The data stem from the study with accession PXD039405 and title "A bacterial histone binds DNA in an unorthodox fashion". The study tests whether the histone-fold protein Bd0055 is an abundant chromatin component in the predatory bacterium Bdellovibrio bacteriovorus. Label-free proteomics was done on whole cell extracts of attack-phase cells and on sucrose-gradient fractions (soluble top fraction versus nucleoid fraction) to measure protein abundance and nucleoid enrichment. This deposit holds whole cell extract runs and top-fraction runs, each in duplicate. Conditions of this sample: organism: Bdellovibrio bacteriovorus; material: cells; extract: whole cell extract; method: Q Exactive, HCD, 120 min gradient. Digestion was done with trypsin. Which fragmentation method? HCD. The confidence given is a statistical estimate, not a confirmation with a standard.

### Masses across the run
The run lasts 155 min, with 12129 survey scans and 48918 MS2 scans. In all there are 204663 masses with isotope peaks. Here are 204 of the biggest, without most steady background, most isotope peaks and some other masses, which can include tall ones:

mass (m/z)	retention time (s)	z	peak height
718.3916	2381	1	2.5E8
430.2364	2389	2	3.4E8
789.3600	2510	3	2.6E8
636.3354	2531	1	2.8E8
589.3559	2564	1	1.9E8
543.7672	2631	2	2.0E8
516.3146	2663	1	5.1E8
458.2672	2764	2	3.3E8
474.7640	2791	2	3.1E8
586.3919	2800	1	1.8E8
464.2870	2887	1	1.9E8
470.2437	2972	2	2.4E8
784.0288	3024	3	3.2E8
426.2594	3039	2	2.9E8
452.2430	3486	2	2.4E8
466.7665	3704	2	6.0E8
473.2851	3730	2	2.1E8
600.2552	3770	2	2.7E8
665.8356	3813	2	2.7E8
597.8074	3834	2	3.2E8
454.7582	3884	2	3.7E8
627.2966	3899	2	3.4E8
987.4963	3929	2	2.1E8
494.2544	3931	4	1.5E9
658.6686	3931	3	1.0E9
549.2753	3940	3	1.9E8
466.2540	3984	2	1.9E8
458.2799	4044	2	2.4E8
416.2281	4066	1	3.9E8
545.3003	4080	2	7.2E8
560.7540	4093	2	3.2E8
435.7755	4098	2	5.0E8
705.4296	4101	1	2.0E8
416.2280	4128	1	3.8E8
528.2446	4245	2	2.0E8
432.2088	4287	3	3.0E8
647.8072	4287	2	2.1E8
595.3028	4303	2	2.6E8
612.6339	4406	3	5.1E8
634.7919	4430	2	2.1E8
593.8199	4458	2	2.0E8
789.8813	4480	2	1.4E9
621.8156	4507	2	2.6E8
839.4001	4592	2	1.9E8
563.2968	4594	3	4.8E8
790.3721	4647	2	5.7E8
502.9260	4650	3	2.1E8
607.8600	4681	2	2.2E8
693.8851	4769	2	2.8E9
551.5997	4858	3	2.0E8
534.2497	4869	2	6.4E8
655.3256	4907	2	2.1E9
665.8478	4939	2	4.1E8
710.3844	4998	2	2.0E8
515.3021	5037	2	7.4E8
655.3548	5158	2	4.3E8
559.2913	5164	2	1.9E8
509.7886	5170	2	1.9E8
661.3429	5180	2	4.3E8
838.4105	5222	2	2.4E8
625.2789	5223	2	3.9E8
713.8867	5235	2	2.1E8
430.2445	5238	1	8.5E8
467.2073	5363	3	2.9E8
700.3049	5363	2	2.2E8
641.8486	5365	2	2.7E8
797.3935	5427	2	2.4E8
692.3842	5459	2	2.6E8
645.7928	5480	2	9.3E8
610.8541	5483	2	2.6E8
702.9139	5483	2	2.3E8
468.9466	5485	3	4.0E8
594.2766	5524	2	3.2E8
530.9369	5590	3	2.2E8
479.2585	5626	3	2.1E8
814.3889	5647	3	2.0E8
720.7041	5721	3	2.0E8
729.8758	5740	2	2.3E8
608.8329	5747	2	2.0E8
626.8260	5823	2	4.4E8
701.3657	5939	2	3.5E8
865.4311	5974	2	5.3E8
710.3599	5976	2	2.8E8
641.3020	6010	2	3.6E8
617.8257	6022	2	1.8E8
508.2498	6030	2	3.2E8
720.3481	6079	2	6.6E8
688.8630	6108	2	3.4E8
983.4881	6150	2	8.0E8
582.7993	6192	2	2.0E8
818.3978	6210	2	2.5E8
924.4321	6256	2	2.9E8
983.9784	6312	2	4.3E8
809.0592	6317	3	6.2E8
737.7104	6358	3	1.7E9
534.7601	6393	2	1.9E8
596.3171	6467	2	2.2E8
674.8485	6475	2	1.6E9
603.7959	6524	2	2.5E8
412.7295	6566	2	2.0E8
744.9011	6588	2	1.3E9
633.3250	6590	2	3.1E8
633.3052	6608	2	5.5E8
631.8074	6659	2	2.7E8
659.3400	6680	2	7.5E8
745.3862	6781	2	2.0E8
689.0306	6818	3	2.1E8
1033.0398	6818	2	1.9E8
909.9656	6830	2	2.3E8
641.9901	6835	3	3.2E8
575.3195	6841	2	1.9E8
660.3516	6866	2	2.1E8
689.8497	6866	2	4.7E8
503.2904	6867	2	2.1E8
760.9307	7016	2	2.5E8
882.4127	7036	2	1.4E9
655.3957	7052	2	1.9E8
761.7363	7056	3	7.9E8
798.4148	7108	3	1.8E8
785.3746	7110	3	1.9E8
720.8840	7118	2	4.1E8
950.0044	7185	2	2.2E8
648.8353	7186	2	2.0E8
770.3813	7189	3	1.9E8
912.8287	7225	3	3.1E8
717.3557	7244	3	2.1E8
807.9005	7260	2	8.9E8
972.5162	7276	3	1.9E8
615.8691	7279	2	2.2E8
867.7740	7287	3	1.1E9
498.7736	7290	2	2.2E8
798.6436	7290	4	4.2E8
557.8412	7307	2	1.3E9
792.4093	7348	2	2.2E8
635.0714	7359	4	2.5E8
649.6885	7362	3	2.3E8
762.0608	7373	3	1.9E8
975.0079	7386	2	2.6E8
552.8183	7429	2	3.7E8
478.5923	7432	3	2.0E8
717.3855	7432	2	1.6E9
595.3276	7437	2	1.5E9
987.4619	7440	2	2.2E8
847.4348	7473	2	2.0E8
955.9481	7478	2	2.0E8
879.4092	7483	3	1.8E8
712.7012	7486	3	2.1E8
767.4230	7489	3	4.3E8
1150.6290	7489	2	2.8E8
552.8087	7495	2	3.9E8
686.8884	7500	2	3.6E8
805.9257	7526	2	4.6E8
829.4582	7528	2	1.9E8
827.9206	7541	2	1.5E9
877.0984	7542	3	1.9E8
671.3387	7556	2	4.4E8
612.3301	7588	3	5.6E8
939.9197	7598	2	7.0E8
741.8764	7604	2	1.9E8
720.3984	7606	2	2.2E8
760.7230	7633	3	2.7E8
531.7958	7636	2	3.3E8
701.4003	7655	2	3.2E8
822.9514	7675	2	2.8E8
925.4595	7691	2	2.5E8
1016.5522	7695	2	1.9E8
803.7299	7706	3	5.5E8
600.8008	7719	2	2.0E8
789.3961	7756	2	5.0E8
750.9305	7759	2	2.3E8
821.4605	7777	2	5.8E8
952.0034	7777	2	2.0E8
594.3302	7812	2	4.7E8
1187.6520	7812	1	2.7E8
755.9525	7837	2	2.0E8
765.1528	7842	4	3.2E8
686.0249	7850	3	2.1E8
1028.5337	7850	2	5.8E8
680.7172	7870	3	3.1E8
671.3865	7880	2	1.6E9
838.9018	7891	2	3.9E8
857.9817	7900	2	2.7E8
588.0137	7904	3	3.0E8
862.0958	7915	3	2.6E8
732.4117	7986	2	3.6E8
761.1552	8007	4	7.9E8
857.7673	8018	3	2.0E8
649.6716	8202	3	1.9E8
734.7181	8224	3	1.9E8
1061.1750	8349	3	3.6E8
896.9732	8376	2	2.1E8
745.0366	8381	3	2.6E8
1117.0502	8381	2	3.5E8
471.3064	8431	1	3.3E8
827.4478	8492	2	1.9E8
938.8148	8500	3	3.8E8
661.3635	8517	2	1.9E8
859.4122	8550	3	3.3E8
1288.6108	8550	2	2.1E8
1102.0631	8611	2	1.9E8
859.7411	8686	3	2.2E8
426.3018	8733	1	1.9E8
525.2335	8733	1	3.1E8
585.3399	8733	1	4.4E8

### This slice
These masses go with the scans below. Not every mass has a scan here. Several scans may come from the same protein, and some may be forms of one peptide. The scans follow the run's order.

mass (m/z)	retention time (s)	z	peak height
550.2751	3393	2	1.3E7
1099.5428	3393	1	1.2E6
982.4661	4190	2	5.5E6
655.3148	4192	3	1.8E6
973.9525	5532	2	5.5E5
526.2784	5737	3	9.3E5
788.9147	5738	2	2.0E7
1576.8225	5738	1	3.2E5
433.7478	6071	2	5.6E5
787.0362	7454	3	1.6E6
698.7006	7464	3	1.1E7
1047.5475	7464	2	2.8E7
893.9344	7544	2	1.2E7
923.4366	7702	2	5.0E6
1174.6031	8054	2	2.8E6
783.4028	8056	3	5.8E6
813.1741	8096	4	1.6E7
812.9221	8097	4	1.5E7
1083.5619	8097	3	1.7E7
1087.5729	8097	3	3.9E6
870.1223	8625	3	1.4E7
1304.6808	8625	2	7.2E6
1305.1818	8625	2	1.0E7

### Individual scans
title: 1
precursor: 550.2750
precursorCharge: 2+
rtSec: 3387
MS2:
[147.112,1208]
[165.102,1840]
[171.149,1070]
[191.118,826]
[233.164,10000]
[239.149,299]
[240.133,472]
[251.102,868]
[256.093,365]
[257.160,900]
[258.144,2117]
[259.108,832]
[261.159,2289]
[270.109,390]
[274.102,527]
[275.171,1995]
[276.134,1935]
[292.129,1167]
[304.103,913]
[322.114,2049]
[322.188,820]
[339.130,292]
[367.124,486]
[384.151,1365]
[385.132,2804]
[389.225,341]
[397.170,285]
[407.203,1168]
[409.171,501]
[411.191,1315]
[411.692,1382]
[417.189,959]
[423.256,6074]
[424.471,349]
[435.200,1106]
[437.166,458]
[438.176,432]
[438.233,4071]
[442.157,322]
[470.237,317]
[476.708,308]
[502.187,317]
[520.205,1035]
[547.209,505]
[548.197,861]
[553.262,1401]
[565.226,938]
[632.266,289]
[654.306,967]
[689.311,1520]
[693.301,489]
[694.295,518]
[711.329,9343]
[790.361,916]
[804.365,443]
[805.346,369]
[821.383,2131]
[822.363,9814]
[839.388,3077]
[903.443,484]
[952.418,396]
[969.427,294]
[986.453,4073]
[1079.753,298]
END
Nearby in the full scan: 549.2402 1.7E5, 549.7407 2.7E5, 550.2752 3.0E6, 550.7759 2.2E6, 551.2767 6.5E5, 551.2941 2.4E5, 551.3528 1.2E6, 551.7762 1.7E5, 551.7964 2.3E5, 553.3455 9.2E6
Top hit: IFQGTDYQK
How sure: high
Source protein: 3-oxoacid CoA-transferase subunit A (Bd2096, Q6MLB8)
Annotation: {"y1": 147.112, "a2": 233.164, "GTD-18 internal": 256.093, "y2-18": 257.160, "y2-17": 258.144, "b2": 261.159, "GTD internal": 274.102, "y2": 275.171, "FQ internal": 276.134, "YQ internal": 292.129, "y7-18^2": 411.191, "y7-18^2 M+1": 411.692, "GTDY internal": 437.166, "y3": 438.233, "y4": 553.262, "y5": 654.306, "y6-17": 694.295, "y6": 711.329, "y7-18": 821.383, "y7-17": 822.363, "y7": 839.388, "y8-17": 969.427, "y8": 986.453}

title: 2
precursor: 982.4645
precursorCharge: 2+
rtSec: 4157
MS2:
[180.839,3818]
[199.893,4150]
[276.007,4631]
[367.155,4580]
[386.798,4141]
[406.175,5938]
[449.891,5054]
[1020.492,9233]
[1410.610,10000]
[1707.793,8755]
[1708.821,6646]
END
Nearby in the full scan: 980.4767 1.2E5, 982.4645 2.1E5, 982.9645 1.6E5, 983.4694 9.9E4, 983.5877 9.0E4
Top hit: QQPSISDSTPSYQETAPK
How sure: low
Source protein: Outer membrane beta-barrel domain-containing protein (Bd0829, Q6MPL9), if the peptide is right
Annotation: {"y9": 1020.492, "y13": 1410.610, "y16": 1707.793}

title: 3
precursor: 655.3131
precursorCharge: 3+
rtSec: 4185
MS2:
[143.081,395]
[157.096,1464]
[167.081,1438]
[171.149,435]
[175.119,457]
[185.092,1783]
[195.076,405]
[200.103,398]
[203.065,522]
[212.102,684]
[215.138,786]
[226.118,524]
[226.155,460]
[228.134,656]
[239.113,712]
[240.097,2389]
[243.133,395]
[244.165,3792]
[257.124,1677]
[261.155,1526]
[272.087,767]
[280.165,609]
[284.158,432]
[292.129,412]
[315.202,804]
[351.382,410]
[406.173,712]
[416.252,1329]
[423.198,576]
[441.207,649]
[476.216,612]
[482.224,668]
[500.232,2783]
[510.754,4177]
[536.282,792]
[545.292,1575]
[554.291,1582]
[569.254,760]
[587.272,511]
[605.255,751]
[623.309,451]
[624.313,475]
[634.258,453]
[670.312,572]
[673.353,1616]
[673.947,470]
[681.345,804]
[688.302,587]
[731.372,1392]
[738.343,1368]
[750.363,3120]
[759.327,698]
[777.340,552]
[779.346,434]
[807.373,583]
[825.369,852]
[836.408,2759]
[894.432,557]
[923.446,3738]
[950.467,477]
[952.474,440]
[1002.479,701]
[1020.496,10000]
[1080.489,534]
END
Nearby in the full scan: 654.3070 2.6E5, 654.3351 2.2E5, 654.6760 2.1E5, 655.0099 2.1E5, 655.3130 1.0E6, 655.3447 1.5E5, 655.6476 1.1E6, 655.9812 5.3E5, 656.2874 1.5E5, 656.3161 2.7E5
Top hit: QQPSISDSTPSYQETAPK
How sure: high
Source protein: Outer membrane beta-barrel domain-containing protein (Bd0829, Q6MPL9)
Annotation: {"PS-28 internal": 157.096, "PS-18 internal": 167.081, "PS internal": 185.092, "SD internal": 203.065, "QP internal": 226.118, "y2-18": 226.155, "b2-18": 239.113, "b2-17": 240.097, "y2": 244.165, "b2": 257.124, "YQ internal": 292.129, "y3": 315.202, "y4": 416.252, "b4-18": 423.198, "b4": 441.207, "PSYQ internal": 476.216, "PSISD internal": 500.232, "y9^2": 510.754, "b5-18": 536.282, "y5": 545.292, "b5": 554.291, "PSYQE internal": 605.255, "b6-18": 623.309, "y6": 673.353, "b7-18": 738.343, "b8-18": 825.369, "y7": 836.408, "y8": 923.446, "y9-18": 1002.479, "y9": 1020.496}

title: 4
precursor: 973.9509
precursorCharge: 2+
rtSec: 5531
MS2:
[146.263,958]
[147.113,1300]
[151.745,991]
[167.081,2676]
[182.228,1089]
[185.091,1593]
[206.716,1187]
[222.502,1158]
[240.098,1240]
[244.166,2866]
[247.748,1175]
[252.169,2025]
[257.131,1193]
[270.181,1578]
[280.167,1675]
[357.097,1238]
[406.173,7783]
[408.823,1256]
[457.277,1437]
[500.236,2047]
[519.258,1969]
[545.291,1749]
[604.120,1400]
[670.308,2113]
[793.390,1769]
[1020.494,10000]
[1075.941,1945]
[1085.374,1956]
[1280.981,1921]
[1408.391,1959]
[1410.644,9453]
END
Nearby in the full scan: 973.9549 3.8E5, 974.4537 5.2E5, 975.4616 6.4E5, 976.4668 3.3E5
Against scan 3, this peptide measures about 17.03 Da lighter. Shared peaks include that scan's y2, y5 and y9. Shifted by that mass: scan 3's b2 to 240.098.
Top hit: (pyro)-QQPSISDSTPSYQETAPK
How sure: fairly high
Source protein: Outer membrane beta-barrel domain-containing protein (Bd0829, Q6MPL9)
Annotation: {"y1": 147.113, "PS-18 internal": 167.081, "PS internal": 185.091, "b2": 240.098, "y2": 244.166, "b4-18": 406.173, "PSISD internal": 500.236, "b5-18": 519.258, "y5": 545.291, "y9": 1020.494, "y13": 1410.644}

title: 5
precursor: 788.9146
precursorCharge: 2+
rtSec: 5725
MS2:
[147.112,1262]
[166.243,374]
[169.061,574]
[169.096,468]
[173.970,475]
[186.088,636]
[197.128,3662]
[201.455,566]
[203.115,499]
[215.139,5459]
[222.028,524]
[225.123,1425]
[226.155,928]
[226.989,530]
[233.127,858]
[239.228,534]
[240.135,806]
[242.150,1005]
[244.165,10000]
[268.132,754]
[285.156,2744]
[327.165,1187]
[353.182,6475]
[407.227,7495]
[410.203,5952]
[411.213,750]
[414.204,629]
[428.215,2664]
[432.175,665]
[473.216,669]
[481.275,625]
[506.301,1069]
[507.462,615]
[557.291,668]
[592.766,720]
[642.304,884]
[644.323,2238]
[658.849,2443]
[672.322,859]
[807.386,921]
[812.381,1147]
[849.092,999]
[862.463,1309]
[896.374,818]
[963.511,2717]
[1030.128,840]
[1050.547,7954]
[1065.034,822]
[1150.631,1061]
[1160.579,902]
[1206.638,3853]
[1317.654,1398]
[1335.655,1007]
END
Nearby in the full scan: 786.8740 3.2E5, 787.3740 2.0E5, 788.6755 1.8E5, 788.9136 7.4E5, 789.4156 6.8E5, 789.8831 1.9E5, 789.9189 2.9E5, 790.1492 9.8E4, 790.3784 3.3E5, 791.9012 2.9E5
Top hit: EIQGVSTENLVYPK
How sure: high
Source protein: Outer membrane beta-barrel domain-containing protein (Bd0829, Q6MPL9)
Annotation: {"y1": 147.112, "QG internal": 186.088, "a2": 215.139, "b2-18": 225.123, "y2-18": 226.155, "IQ internal": 242.150, "y2": 244.165, "QGV internal": 285.156, "b3-18": 353.182, "y3": 407.227, "b4-18": 410.203, "b4": 428.215, "STEN internal": 432.175, "y4": 506.301, "y12-18^2": 658.849, "y7": 862.463, "y8": 963.511, "y9": 1050.547, "y11": 1206.638, "y12-17": 1317.654}

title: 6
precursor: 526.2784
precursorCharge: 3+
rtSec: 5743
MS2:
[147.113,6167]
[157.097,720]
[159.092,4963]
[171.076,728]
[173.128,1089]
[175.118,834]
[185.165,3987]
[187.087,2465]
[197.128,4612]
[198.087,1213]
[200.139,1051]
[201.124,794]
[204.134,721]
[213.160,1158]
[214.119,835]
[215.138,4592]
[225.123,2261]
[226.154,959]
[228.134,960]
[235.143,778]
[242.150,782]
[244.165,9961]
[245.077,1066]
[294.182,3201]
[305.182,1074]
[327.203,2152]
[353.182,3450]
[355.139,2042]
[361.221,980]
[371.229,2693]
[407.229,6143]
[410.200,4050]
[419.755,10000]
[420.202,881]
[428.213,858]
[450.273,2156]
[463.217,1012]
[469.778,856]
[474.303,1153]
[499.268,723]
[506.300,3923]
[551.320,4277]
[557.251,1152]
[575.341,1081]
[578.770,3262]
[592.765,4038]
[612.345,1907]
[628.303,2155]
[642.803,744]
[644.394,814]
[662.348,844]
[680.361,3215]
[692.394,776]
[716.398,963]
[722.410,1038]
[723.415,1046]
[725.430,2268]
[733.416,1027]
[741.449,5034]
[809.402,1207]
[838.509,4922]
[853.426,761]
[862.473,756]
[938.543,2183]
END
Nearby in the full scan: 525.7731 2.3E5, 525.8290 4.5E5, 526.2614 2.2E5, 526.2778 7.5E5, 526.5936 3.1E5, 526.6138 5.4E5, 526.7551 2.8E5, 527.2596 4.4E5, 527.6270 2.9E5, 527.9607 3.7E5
Same neutral mass as scan 5, in a different charge state and at about the same time. The peaks in common include scan 5's b4, y1, y2, y3, y4 and y7.
Top hit: EIQGVSTENLVYPK
How sure: high
Source protein: Outer membrane beta-barrel domain-containing protein (Bd0829, Q6MPL9)
Annotation: {"y1": 147.113, "a2": 215.138, "b2-18": 225.123, "y2-18": 226.154, "y2": 244.165, "NLV internal": 327.203, "b3-18": 353.182, "y3": 407.229, "b4-18": 410.200, "b4": 428.213, "y4": 506.300, "y6-17": 716.398, "y7": 862.473}

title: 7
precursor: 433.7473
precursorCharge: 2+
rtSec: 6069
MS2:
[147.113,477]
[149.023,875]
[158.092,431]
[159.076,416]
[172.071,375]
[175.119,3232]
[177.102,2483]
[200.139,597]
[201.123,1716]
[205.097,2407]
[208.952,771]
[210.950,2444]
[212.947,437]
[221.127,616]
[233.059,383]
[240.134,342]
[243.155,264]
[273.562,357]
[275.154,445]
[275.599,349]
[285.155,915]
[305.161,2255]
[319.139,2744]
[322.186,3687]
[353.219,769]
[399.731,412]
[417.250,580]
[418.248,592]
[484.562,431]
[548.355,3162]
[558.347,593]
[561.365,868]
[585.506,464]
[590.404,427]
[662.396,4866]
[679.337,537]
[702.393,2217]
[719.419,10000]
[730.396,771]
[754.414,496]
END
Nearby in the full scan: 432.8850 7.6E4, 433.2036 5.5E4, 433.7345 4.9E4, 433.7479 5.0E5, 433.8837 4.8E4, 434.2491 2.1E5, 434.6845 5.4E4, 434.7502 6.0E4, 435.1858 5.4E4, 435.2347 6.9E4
Top hit: FGNLIFR
How sure: high
Source protein: 3-oxoacid CoA-transferase subunit A (Bd2096, Q6MLB8)
Annotation: {"y1-17": 158.092, "GN internal": 172.071, "y1": 175.119, "a2": 177.102, "b2": 205.097, "GNL internal": 285.155, "y2-17": 305.161, "b3": 319.139, "y2": 322.186, "y3-17": 418.248, "y4": 548.355, "y5": 662.396, "y6-17": 702.393, "y6": 719.419}

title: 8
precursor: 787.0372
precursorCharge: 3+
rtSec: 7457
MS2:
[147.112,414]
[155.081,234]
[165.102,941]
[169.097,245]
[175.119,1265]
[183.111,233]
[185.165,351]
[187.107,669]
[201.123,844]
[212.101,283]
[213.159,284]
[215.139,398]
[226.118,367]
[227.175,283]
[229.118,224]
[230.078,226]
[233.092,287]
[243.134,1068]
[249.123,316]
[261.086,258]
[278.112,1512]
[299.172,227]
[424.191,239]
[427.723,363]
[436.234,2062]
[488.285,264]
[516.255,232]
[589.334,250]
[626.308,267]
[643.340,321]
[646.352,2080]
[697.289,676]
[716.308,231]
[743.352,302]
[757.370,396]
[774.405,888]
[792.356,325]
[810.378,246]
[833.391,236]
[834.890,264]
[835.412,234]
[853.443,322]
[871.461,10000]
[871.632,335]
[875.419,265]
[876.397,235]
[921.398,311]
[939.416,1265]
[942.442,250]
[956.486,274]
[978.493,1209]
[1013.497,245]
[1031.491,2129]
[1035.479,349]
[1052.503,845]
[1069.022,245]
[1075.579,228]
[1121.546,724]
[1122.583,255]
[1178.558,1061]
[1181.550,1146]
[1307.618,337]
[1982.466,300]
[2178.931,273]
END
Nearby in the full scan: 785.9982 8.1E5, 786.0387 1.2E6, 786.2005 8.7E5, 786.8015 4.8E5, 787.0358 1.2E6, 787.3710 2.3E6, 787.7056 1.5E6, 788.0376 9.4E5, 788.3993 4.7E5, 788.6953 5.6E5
Top hit: LYM(ox)SGELELEFC(cam)PQGTLAER
How sure: high
Source protein: 3-oxoacid CoA-transferase subunit A (Bd2096, Q6MLB8)
Annotation: {"y1": 175.119, "TL internal": 215.139, "PQ internal": 226.118, "EL internal": 243.134, "b3": 424.191, "y8-17^2": 427.723, "y8^2": 436.234, "y4": 488.285, "y9^2": 516.255, "y5": 589.334, "y6": 646.352, "b6": 697.289, "y7-17": 757.370, "y7": 774.405, "b7-18": 792.356, "b7": 810.378, "y8-18": 853.443, "y8": 871.461, "b8-64": 875.419, "b8-18": 921.398, "b8": 939.416, "y9-18": 1013.497, "y9": 1031.491, "b9": 1052.503, "y10": 1178.558, "b10": 1181.550, "y11": 1307.618}

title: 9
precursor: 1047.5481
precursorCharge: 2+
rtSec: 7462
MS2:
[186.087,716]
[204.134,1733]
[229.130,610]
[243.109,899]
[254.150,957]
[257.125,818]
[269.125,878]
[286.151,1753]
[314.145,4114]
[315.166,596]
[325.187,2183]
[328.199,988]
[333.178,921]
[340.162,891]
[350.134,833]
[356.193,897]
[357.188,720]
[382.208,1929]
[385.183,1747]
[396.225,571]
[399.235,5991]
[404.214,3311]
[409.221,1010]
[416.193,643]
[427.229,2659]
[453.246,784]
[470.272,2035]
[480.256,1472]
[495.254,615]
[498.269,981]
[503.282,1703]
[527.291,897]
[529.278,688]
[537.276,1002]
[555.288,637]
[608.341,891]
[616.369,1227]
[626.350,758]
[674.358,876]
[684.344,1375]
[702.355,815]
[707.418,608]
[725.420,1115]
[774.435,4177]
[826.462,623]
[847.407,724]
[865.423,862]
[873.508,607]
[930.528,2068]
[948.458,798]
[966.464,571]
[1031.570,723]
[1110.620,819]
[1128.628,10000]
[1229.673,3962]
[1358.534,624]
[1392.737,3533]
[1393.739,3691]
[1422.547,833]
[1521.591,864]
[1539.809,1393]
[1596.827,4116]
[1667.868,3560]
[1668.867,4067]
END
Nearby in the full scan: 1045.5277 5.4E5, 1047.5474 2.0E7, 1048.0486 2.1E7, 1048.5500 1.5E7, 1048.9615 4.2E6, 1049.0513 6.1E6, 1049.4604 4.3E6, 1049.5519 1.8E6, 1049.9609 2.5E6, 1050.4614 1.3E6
Top hit: AGGAGIAGFYTPTGVGTLVAEGK
How sure: high
Source protein: 3-oxoacid CoA-transferase subunit A (Bd2096, Q6MLB8)
Annotation: {"b3": 186.087, "y2": 204.134, "a4": 229.130, "GGAG internal": 243.109, "b4": 257.125, "a5": 286.151, "b5": 314.145, "y3-18": 315.166, "y3": 333.178, "a6": 399.235, "y4": 404.214, "b6-18": 409.221, "b6": 427.229, "a7": 470.272, "b7-18": 480.256, "b7": 498.269, "y5": 503.282, "a8": 527.291, "b8-18": 537.276, "b8": 555.288, "y6": 616.369, "a9": 674.358, "b9-18": 684.344, "b9": 702.355, "y8": 774.435, "b10-18": 847.407, "b10": 865.423, "y9": 873.508, "y10": 930.528, "b11-18": 948.458, "b11": 966.464, "y11": 1031.570, "y12-18": 1110.620, "y12": 1128.628, "y13": 1229.673, "y14": 1392.737, "y14 M+1": 1393.739, "y15": 1539.809, "y16": 1596.827, "y17": 1667.868, "y17 M+1": 1668.867}

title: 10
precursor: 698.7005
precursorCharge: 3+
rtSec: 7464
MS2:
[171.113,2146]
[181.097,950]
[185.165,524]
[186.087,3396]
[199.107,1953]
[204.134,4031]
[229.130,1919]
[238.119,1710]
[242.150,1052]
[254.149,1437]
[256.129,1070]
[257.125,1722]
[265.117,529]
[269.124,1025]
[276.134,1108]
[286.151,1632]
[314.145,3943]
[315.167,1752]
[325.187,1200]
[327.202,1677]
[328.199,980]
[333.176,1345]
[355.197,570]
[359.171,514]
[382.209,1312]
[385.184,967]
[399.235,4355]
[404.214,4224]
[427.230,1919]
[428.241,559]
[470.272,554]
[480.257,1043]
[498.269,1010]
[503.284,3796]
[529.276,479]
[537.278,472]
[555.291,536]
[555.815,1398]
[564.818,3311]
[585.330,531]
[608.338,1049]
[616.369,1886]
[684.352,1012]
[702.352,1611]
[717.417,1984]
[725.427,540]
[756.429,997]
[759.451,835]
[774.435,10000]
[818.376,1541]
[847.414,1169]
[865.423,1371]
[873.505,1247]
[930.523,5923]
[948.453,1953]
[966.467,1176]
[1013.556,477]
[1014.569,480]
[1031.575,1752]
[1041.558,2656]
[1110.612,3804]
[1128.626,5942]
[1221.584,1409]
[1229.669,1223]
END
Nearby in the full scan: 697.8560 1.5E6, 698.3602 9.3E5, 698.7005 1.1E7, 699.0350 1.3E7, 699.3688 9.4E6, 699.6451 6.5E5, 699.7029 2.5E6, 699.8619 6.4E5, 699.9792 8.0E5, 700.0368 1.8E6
The same neutral mass as scan 9, at another charge and at about the same time. The peaks in common include scan 9's y5, y6, y8, y9, y10, y11, y12 and y13.
Top hit: AGGAGIAGFYTPTGVGTLVAEGK
How sure: high
Source protein: 3-oxoacid CoA-transferase subunit A (Bd2096, Q6MLB8)
Annotation: {"GI internal": 171.113, "TP-18 internal": 181.097, "b3": 186.087, "TP internal": 199.107, "y2": 204.134, "a4": 229.130, "PTG-18 internal": 238.119, "AGI internal": 242.150, "PTG internal": 256.129, "b4": 257.125, "YT internal": 265.117, "AGF internal": 276.134, "a5": 286.151, "b5": 314.145, "y3-18": 315.167, "y3": 333.176, "PTGV internal": 355.197, "a6": 399.235, "y4": 404.214, "b6": 427.230, "a7": 470.272, "b7-18": 480.257, "b7": 498.269, "y5": 503.284, "b8-18": 537.278, "b8": 555.291, "y12-18^2": 555.815, "y12^2": 564.818, "y6": 616.369, "b9-18": 684.352, "b9": 702.352, "y7": 717.417, "y8-18": 756.429, "y8": 774.435, "b10-18": 847.414, "b10": 865.423, "y9": 873.505, "y10": 930.523, "b11-18": 948.453, "b11": 966.467, "y11-18": 1013.556, "y11-18 M+1": 1014.569, "y11": 1031.575, "y12-18": 1110.612, "y12": 1128.626, "b14": 1221.584, "y13": 1229.669}

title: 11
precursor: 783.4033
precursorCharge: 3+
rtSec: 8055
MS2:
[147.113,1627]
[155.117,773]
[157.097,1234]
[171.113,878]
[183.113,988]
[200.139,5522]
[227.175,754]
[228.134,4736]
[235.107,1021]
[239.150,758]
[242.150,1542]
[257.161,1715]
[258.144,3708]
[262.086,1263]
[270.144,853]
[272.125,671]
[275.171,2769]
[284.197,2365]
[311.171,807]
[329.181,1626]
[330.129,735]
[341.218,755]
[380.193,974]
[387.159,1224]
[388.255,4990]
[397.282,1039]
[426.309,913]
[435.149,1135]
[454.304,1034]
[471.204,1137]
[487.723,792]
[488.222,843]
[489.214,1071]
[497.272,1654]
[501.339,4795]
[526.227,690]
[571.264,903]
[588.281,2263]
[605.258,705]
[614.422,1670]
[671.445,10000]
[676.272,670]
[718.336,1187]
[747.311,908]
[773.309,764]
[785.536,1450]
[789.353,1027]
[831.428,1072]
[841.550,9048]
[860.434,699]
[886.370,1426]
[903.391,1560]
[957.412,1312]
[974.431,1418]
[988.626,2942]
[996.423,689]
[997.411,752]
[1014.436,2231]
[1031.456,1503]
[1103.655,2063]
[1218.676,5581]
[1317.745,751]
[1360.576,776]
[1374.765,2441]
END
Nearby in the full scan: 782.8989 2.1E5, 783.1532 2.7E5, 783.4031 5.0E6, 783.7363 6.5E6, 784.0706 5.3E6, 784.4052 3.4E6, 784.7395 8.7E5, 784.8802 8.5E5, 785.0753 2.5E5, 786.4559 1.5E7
Top hit: NLTC(cam)VSNNAGVDDFGLGLLLQK
How sure: high
Source protein: 3-oxoacid CoA-transferase subunit A (Bd2096, Q6MLB8)
Annotation: {"y1": 147.113, "GV internal": 157.097, "GL internal": 171.113, "a2": 200.139, "LL internal": 227.175, "b2": 228.134, "LQ internal": 242.150, "y2-18": 257.161, "y2-17": 258.144, "TC(cam) internal": 262.086, "GVD internal": 272.125, "y2": 275.171, "LGL internal": 284.197, "b3-18": 311.171, "b3": 329.181, "VDD internal": 330.129, "GLGL internal": 341.218, "SNNA internal": 387.159, "y3": 388.255, "LGLL internal": 397.282, "DDFG internal": 435.149, "b4-18": 471.204, "b4": 489.214, "y4": 501.339, "b5": 588.281, "y5": 614.422, "y6": 671.445, "b7": 789.353, "y8": 841.550, "b8-17": 886.370, "b8": 903.391, "b9-17": 957.412, "b9": 974.431, "y9": 988.626, "b10-17": 1014.436, "b10": 1031.456, "y10": 1103.655, "y11": 1218.676, "y12": 1317.745, "b13": 1360.576, "y13": 1374.765}

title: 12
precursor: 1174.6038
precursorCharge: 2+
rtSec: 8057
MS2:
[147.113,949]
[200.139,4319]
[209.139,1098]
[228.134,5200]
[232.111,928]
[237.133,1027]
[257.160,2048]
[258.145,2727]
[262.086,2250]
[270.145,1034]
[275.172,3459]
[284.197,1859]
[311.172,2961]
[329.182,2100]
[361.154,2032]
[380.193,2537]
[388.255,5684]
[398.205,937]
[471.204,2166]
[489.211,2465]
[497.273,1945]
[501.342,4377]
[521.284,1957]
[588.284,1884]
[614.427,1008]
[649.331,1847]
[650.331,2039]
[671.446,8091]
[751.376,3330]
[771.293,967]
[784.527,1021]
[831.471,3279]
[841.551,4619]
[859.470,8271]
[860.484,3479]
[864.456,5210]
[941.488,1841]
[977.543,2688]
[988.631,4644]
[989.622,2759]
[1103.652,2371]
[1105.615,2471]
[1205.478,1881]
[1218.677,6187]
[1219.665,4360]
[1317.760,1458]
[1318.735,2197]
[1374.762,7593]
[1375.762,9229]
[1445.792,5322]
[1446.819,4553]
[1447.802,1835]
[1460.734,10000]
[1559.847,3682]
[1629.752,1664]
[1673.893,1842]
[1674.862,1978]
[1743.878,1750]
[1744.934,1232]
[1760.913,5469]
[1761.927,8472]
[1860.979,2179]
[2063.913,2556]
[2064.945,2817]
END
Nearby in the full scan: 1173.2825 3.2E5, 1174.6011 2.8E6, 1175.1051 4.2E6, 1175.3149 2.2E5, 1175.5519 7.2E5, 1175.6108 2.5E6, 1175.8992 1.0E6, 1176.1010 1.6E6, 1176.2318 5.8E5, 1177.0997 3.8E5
Same neutral mass as scan 11, at another charge and at about the same time. Shared peaks include scan 11's y5, y6, y8, y9, y10, y11, y12 and y13.
Top hit: NLTC(cam)VSNNAGVDDFGLGLLLQK
How sure: high
Source protein: 3-oxoacid CoA-transferase subunit A (Bd2096, Q6MLB8)
Annotation: {"y1": 147.113, "a2": 200.139, "b2": 228.134, "y2-18": 257.160, "y2-17": 258.145, "TC(cam) internal": 262.086, "y2": 275.172, "LGL internal": 284.197, "b3-18": 311.172, "b3": 329.182, "TC(cam)V internal": 361.154, "y3": 388.255, "b4-18": 471.204, "b4": 489.211, "y4": 501.342, "b5": 588.284, "y5": 614.427, "y6": 671.446, "y7": 784.527, "y8": 841.551, "y9": 988.631, "y10": 1103.652, "y11": 1218.677, "y12": 1317.760, "y13": 1374.762, "y13 M+1": 1375.762, "y14": 1445.792, "y15": 1559.847, "y16": 1673.893, "y17-17": 1743.878, "y17": 1760.913, "y17 M+1": 1761.927}

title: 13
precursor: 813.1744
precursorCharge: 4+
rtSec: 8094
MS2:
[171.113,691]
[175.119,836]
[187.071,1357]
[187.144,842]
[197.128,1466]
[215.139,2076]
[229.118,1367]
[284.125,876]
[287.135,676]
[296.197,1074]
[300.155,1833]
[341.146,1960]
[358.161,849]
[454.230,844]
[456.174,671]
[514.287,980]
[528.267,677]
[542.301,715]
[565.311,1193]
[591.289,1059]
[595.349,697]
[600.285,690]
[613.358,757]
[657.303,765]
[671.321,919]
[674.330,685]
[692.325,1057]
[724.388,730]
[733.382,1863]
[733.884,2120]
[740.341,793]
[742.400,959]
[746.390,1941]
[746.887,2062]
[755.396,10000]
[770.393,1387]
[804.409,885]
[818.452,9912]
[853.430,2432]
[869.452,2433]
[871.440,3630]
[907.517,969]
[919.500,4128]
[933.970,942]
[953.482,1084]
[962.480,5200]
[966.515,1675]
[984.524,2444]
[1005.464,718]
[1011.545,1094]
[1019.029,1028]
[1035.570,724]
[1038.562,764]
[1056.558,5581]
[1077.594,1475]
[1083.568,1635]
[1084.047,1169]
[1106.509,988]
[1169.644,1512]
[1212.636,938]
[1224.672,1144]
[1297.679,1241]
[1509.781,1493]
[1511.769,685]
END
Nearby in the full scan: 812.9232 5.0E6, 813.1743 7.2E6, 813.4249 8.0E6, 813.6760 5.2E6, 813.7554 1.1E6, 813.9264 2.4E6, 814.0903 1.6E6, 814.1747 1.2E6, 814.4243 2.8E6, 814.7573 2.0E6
Top hit: ITVAEVEELVEIGELDPDQIHTPGVYVQR isolated at M+1
How sure: high
Source protein: 3-oxoacid CoA-transferase subunit A (Bd2096, Q6MLB8)
Annotation: {"VA internal": 171.113, "y1": 175.119, "GE internal": 187.071, "a2": 187.144, "b2-18": 197.128, "b2": 215.139, "EV internal": 229.118, "b3-18": 296.197, "VAE internal": 300.155, "PDQ internal": 341.146, "EVE internal": 358.161, "PDQI internal": 454.230, "DPDQ internal": 456.174, "b5": 514.287, "y4": 565.311, "PDQIH internal": 591.289, "b6-18": 595.349, "b6": 613.358, "b7-18": 724.388, "b7": 742.400, "y13-18^2": 746.390, "y13-17^2": 746.887, "y13^2": 755.396, "y7": 818.452, "b8-18": 853.430, "y15^2": 869.452, "b8": 871.440, "y8": 919.500, "y16^2": 933.970, "y17-18^2": 953.482, "y17^2": 962.480, "b9-18": 966.515, "b9": 984.524, "y18^2": 1019.029, "y9": 1056.558, "parent^3": 1083.568, "y10": 1169.644, "b11": 1212.636, "y13": 1509.781}

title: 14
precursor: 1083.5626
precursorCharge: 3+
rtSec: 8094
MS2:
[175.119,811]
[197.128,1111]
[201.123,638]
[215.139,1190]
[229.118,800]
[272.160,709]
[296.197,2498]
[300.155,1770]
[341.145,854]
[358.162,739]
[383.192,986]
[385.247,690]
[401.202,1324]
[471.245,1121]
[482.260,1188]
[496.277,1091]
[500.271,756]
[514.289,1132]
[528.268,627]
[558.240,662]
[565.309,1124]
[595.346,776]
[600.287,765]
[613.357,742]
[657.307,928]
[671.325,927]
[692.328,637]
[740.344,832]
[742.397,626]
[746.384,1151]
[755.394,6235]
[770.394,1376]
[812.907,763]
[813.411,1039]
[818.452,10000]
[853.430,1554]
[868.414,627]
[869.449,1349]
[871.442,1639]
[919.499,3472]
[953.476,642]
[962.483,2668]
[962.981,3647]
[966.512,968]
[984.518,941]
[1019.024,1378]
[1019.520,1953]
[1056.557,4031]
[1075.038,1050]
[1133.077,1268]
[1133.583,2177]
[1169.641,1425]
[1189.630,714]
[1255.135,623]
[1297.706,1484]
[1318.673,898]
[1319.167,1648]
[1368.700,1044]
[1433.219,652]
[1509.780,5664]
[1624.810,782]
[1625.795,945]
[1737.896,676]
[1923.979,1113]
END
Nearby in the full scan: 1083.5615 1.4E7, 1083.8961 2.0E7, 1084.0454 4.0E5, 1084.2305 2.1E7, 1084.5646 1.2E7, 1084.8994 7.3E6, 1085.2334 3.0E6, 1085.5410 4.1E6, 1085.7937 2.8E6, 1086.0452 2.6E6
Top hit: ITVAEVEELVEIGELDPDQIHTPGVYVQR
How sure: high
Source protein: 3-oxoacid CoA-transferase subunit A (Bd2096, Q6MLB8)
Annotation: {"y1": 175.119, "b2-18": 197.128, "TV internal": 201.123, "b2": 215.139, "EV internal": 229.118, "TVA internal": 272.160, "b3-18": 296.197, "VAE internal": 300.155, "PDQ internal": 341.145, "EVE internal": 358.162, "b4": 385.247, "TVAE internal": 401.202, "VEEL internal": 471.245, "b5-18": 496.277, "b5": 514.289, "y4": 565.309, "b6-18": 595.346, "b6": 613.357, "b7": 742.397, "y13-18^2": 746.384, "y13^2": 755.394, "y14^2": 812.907, "y14^2 M+1": 813.411, "y7": 818.452, "b8-18": 853.430, "y15^2": 869.449, "b8": 871.442, "y8": 919.499, "y17-18^2": 953.476, "y17^2": 962.483, "y17^2 M+1": 962.981, "b9-18": 966.512, "b9": 984.518, "y18^2": 1019.024, "y18^2 M+1": 1019.520, "y9": 1056.557, "y19-17^2": 1075.038, "y20^2": 1133.077, "y20^2 M+1": 1133.583, "y10": 1169.641, "y21^2": 1189.630, "y11": 1297.706, "y23^2": 1318.673, "y23^2 M+1": 1319.167, "y13": 1509.780, "y14": 1624.810, "y15": 1737.896}

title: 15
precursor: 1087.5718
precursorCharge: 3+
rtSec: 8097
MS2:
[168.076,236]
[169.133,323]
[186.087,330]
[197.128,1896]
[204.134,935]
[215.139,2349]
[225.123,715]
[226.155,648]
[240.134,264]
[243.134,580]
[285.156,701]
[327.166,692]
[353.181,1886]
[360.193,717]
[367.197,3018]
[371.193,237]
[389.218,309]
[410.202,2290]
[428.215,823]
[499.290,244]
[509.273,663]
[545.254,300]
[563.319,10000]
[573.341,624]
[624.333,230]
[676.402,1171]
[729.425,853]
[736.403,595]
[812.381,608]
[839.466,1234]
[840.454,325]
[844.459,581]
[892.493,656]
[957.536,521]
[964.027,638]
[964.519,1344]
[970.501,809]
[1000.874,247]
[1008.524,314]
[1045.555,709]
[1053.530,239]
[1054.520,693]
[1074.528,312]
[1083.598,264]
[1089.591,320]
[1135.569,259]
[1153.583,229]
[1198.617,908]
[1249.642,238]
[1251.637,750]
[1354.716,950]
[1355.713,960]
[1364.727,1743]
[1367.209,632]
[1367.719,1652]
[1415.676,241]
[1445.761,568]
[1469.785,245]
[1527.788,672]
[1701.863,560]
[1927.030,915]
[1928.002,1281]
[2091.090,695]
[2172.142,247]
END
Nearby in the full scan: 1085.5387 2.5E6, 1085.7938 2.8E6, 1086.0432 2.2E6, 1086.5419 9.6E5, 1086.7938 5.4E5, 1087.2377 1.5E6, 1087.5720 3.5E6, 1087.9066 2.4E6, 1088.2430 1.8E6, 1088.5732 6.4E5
Top hit: EIQGVSTENLVYPKSFIGVDLMYIPVYGK isolated at M+1
How sure: fairly high
Source protein: Outer membrane beta-barrel domain-containing protein (Bd0829, Q6MPL9)
Annotation: {"PV-28 internal": 169.133, "QG internal": 186.087, "PV internal": 197.128, "y2": 204.134, "a2": 215.139, "b2-18": 225.123, "PK internal": 226.155, "b2": 243.134, "QGV internal": 285.156, "b3-18": 353.181, "VYP internal": 360.193, "y3": 367.197, "b3": 371.193, "YPK internal": 389.218, "b4-18": 410.202, "b4": 428.215, "b5-18": 509.273, "y5": 563.319, "PKSFI internal": 573.341, "y6": 676.402, "y7": 839.466, "y17^2": 964.027, "y8": 970.501, "y18^2": 1045.555, "b10-18": 1053.530, "y9": 1083.598, "b11-17": 1153.583, "y10": 1198.617, "y12": 1354.716, "y12 M+1": 1355.713, "y24^2": 1367.209, "y24^2 M+1": 1367.719, "y17": 1927.030, "y19-17": 2172.142}

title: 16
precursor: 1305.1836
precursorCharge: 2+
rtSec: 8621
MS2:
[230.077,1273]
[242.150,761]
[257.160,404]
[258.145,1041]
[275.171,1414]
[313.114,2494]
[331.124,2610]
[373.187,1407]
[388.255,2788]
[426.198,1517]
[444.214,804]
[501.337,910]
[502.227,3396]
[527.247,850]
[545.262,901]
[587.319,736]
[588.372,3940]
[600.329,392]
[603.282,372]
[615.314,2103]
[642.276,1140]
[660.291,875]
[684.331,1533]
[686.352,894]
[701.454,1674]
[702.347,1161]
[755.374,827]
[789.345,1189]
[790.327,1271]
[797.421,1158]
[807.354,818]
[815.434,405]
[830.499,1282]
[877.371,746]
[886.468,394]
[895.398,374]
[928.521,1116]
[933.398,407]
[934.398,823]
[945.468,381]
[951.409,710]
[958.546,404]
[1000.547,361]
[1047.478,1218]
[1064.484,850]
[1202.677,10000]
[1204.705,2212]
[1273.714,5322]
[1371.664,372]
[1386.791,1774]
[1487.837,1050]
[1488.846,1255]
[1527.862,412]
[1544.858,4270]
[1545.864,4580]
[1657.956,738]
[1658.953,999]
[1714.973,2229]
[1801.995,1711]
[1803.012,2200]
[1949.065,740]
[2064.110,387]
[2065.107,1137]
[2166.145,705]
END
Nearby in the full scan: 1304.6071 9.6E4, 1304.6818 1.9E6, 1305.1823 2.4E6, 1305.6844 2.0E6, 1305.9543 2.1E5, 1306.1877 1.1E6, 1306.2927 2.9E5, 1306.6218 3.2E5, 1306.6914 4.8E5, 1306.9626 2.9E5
Top hit: DNTLTDFSGLGTLAPFQEISIIQK isolated at M+1
How sure: high
Source protein: Outer membrane beta-barrel domain-containing protein (Bd0829, Q6MPL9)
Annotation: {"b2": 230.077, "IQ internal": 242.150, "y2-18": 257.160, "y2-17": 258.145, "y2": 275.171, "b3-18": 313.114, "b3": 331.124, "PFQ internal": 373.187, "y3": 388.255, "b4-18": 426.198, "b4": 444.214, "y4": 501.337, "PFQE internal": 502.227, "b5-18": 527.247, "b5": 545.262, "y5": 588.372, "PFQEI internal": 615.314, "b6-18": 642.276, "b6": 660.291, "y6": 701.454, "PFQEIS internal": 702.347, "b7-18": 789.345, "b7-17": 790.327, "b7": 807.354, "y7": 830.499, "b8-17": 877.371, "b9-18": 933.398, "b9-18 M+1": 934.398, "b9": 951.409, "y8": 958.546, "b10-17": 1047.478, "b10": 1064.484, "y10": 1202.677, "y11": 1273.714, "y12": 1386.791, "y13": 1487.837, "y13 M+1": 1488.846, "y14-17": 1527.862, "y14": 1544.858, "y14 M+1": 1545.864, "y15": 1657.956, "y15 M+1": 1658.953, "y16": 1714.973, "y17": 1801.995, "y17 M+1": 1803.012, "y18": 1949.065, "y19": 2064.110, "y19 M+1": 2065.107}

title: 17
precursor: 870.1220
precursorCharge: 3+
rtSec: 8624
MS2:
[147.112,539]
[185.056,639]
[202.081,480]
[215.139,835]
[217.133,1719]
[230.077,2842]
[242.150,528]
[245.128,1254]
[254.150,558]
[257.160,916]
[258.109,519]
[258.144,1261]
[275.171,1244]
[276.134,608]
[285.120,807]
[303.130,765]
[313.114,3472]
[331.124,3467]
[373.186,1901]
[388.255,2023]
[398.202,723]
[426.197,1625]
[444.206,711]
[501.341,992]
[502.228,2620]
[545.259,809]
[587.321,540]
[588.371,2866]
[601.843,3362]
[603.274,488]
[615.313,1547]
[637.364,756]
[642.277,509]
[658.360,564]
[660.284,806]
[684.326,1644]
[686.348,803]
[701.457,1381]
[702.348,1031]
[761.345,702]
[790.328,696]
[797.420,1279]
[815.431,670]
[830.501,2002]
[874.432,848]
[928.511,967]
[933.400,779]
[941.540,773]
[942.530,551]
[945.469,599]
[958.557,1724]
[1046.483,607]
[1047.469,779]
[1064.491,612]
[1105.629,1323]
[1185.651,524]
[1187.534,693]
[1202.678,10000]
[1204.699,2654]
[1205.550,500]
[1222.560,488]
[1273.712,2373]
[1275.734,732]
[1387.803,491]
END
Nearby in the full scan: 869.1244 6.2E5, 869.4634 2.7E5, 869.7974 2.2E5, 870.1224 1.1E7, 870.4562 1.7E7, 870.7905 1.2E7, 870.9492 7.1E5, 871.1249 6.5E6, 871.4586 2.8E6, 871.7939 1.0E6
Top hit: DNTLTDFSGLGTLAPFQEISIIQK
How sure: high
Source protein: Outer membrane beta-barrel domain-containing protein (Bd0829, Q6MPL9)
Annotation: {"y1": 147.112, "a2": 202.081, "TL internal": 215.139, "PF-28 internal": 217.133, "b2": 230.077, "IQ internal": 242.150, "PF internal": 245.128, "y2-18": 257.160, "QE internal": 258.109, "y2-17": 258.144, "y2": 275.171, "FQ internal": 276.134, "a3": 303.130, "b3-18": 313.114, "b3": 331.124, "PFQ internal": 373.186, "y3": 388.255, "b4-18": 426.197, "b4": 444.206, "y4": 501.341, "PFQE internal": 502.228, "b5": 545.259, "y5": 588.371, "y10^2": 601.843, "PFQEI internal": 615.313, "y11^2": 637.364, "b6-18": 642.277, "b6": 660.284, "y6": 701.457, "PFQEIS internal": 702.348, "b7-17": 790.328, "y7": 830.501, "b9-18": 933.400, "y8-17": 941.540, "y8": 958.557, "b10-18": 1046.483, "b10-17": 1047.469, "b10": 1064.491, "y9": 1105.629, "y10-17": 1185.651, "y10": 1202.678, "b12": 1222.560, "y11": 1273.712}

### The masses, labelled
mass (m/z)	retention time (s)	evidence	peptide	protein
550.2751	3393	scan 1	IFQGTDYQK	3-oxoacid CoA-transferase subunit A (Q6MLB8)
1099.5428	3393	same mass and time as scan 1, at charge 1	IFQGTDYQK	3-oxoacid CoA-transferase subunit A (Q6MLB8)
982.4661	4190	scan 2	QQPSISDSTPSYQETAPK (uncertain)	Outer membrane beta-barrel domain-containing protein (Q6MPL9), if the peptide is right
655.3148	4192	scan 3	QQPSISDSTPSYQETAPK	Outer membrane beta-barrel domain-containing protein (Q6MPL9)
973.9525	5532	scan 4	(pyro)-QQPSISDSTPSYQETAPK	Outer membrane beta-barrel domain-containing protein (Q6MPL9)
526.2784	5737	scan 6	EIQGVSTENLVYPK	Outer membrane beta-barrel domain-containing protein (Q6MPL9)
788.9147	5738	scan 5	EIQGVSTENLVYPK	Outer membrane beta-barrel domain-containing protein (Q6MPL9)
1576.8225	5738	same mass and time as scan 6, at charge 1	EIQGVSTENLVYPK	Outer membrane beta-barrel domain-containing protein (Q6MPL9)
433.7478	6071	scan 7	FGNLIFR	3-oxoacid CoA-transferase subunit A (Q6MLB8)
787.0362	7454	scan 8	LYM(ox)SGELELEFC(cam)PQGTLAER	3-oxoacid CoA-transferase subunit A (Q6MLB8)
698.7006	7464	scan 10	AGGAGIAGFYTPTGVGTLVAEGK	3-oxoacid CoA-transferase subunit A (Q6MLB8)
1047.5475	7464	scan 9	AGGAGIAGFYTPTGVGTLVAEGK	3-oxoacid CoA-transferase subunit A (Q6MLB8)
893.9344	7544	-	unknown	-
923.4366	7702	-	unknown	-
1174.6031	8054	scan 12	NLTC(cam)VSNNAGVDDFGLGLLLQK	3-oxoacid CoA-transferase subunit A (Q6MLB8)
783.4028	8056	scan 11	NLTC(cam)VSNNAGVDDFGLGLLLQK	3-oxoacid CoA-transferase subunit A (Q6MLB8)
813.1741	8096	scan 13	ITVAEVEELVEIGELDPDQIHTPGVYVQR isolated at M+1	3-oxoacid CoA-transferase subunit A (Q6MLB8)
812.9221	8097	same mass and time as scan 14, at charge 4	ITVAEVEELVEIGELDPDQIHTPGVYVQR	3-oxoacid CoA-transferase subunit A (Q6MLB8)
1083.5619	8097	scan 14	ITVAEVEELVEIGELDPDQIHTPGVYVQR	3-oxoacid CoA-transferase subunit A (Q6MLB8)
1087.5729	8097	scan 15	EIQGVSTENLVYPKSFIGVDLMYIPVYGK isolated at M+1	Outer membrane beta-barrel domain-containing protein (Q6MPL9)
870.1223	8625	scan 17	DNTLTDFSGLGTLAPFQEISIIQK	Outer membrane beta-barrel domain-containing protein (Q6MPL9)
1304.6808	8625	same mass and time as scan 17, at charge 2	DNTLTDFSGLGTLAPFQEISIIQK	Outer membrane beta-barrel domain-containing protein (Q6MPL9)
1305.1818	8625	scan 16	DNTLTDFSGLGTLAPFQEISIIQK isolated at M+1	Outer membrane beta-barrel domain-containing protein (Q6MPL9)

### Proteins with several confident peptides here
- Scans 1, 7, 8, 9, 10, 11, 12, 13 and 14: 6 peptides of 3-oxoacid CoA-transferase subunit A (Bd2096, Q6MLB8). These scans cover residues 47-68, 88-107, 110-132, 163-169 and 185-222 of its 232 residues.
- Scans 3, 4, 5, 6, 15, 16 and 17: 4 peptides of Outer membrane beta-barrel domain-containing protein (Bd0829, Q6MPL9). These scans cover residues 45-86 and 149-177 of its 266 residues. Scan 2 may belong here too.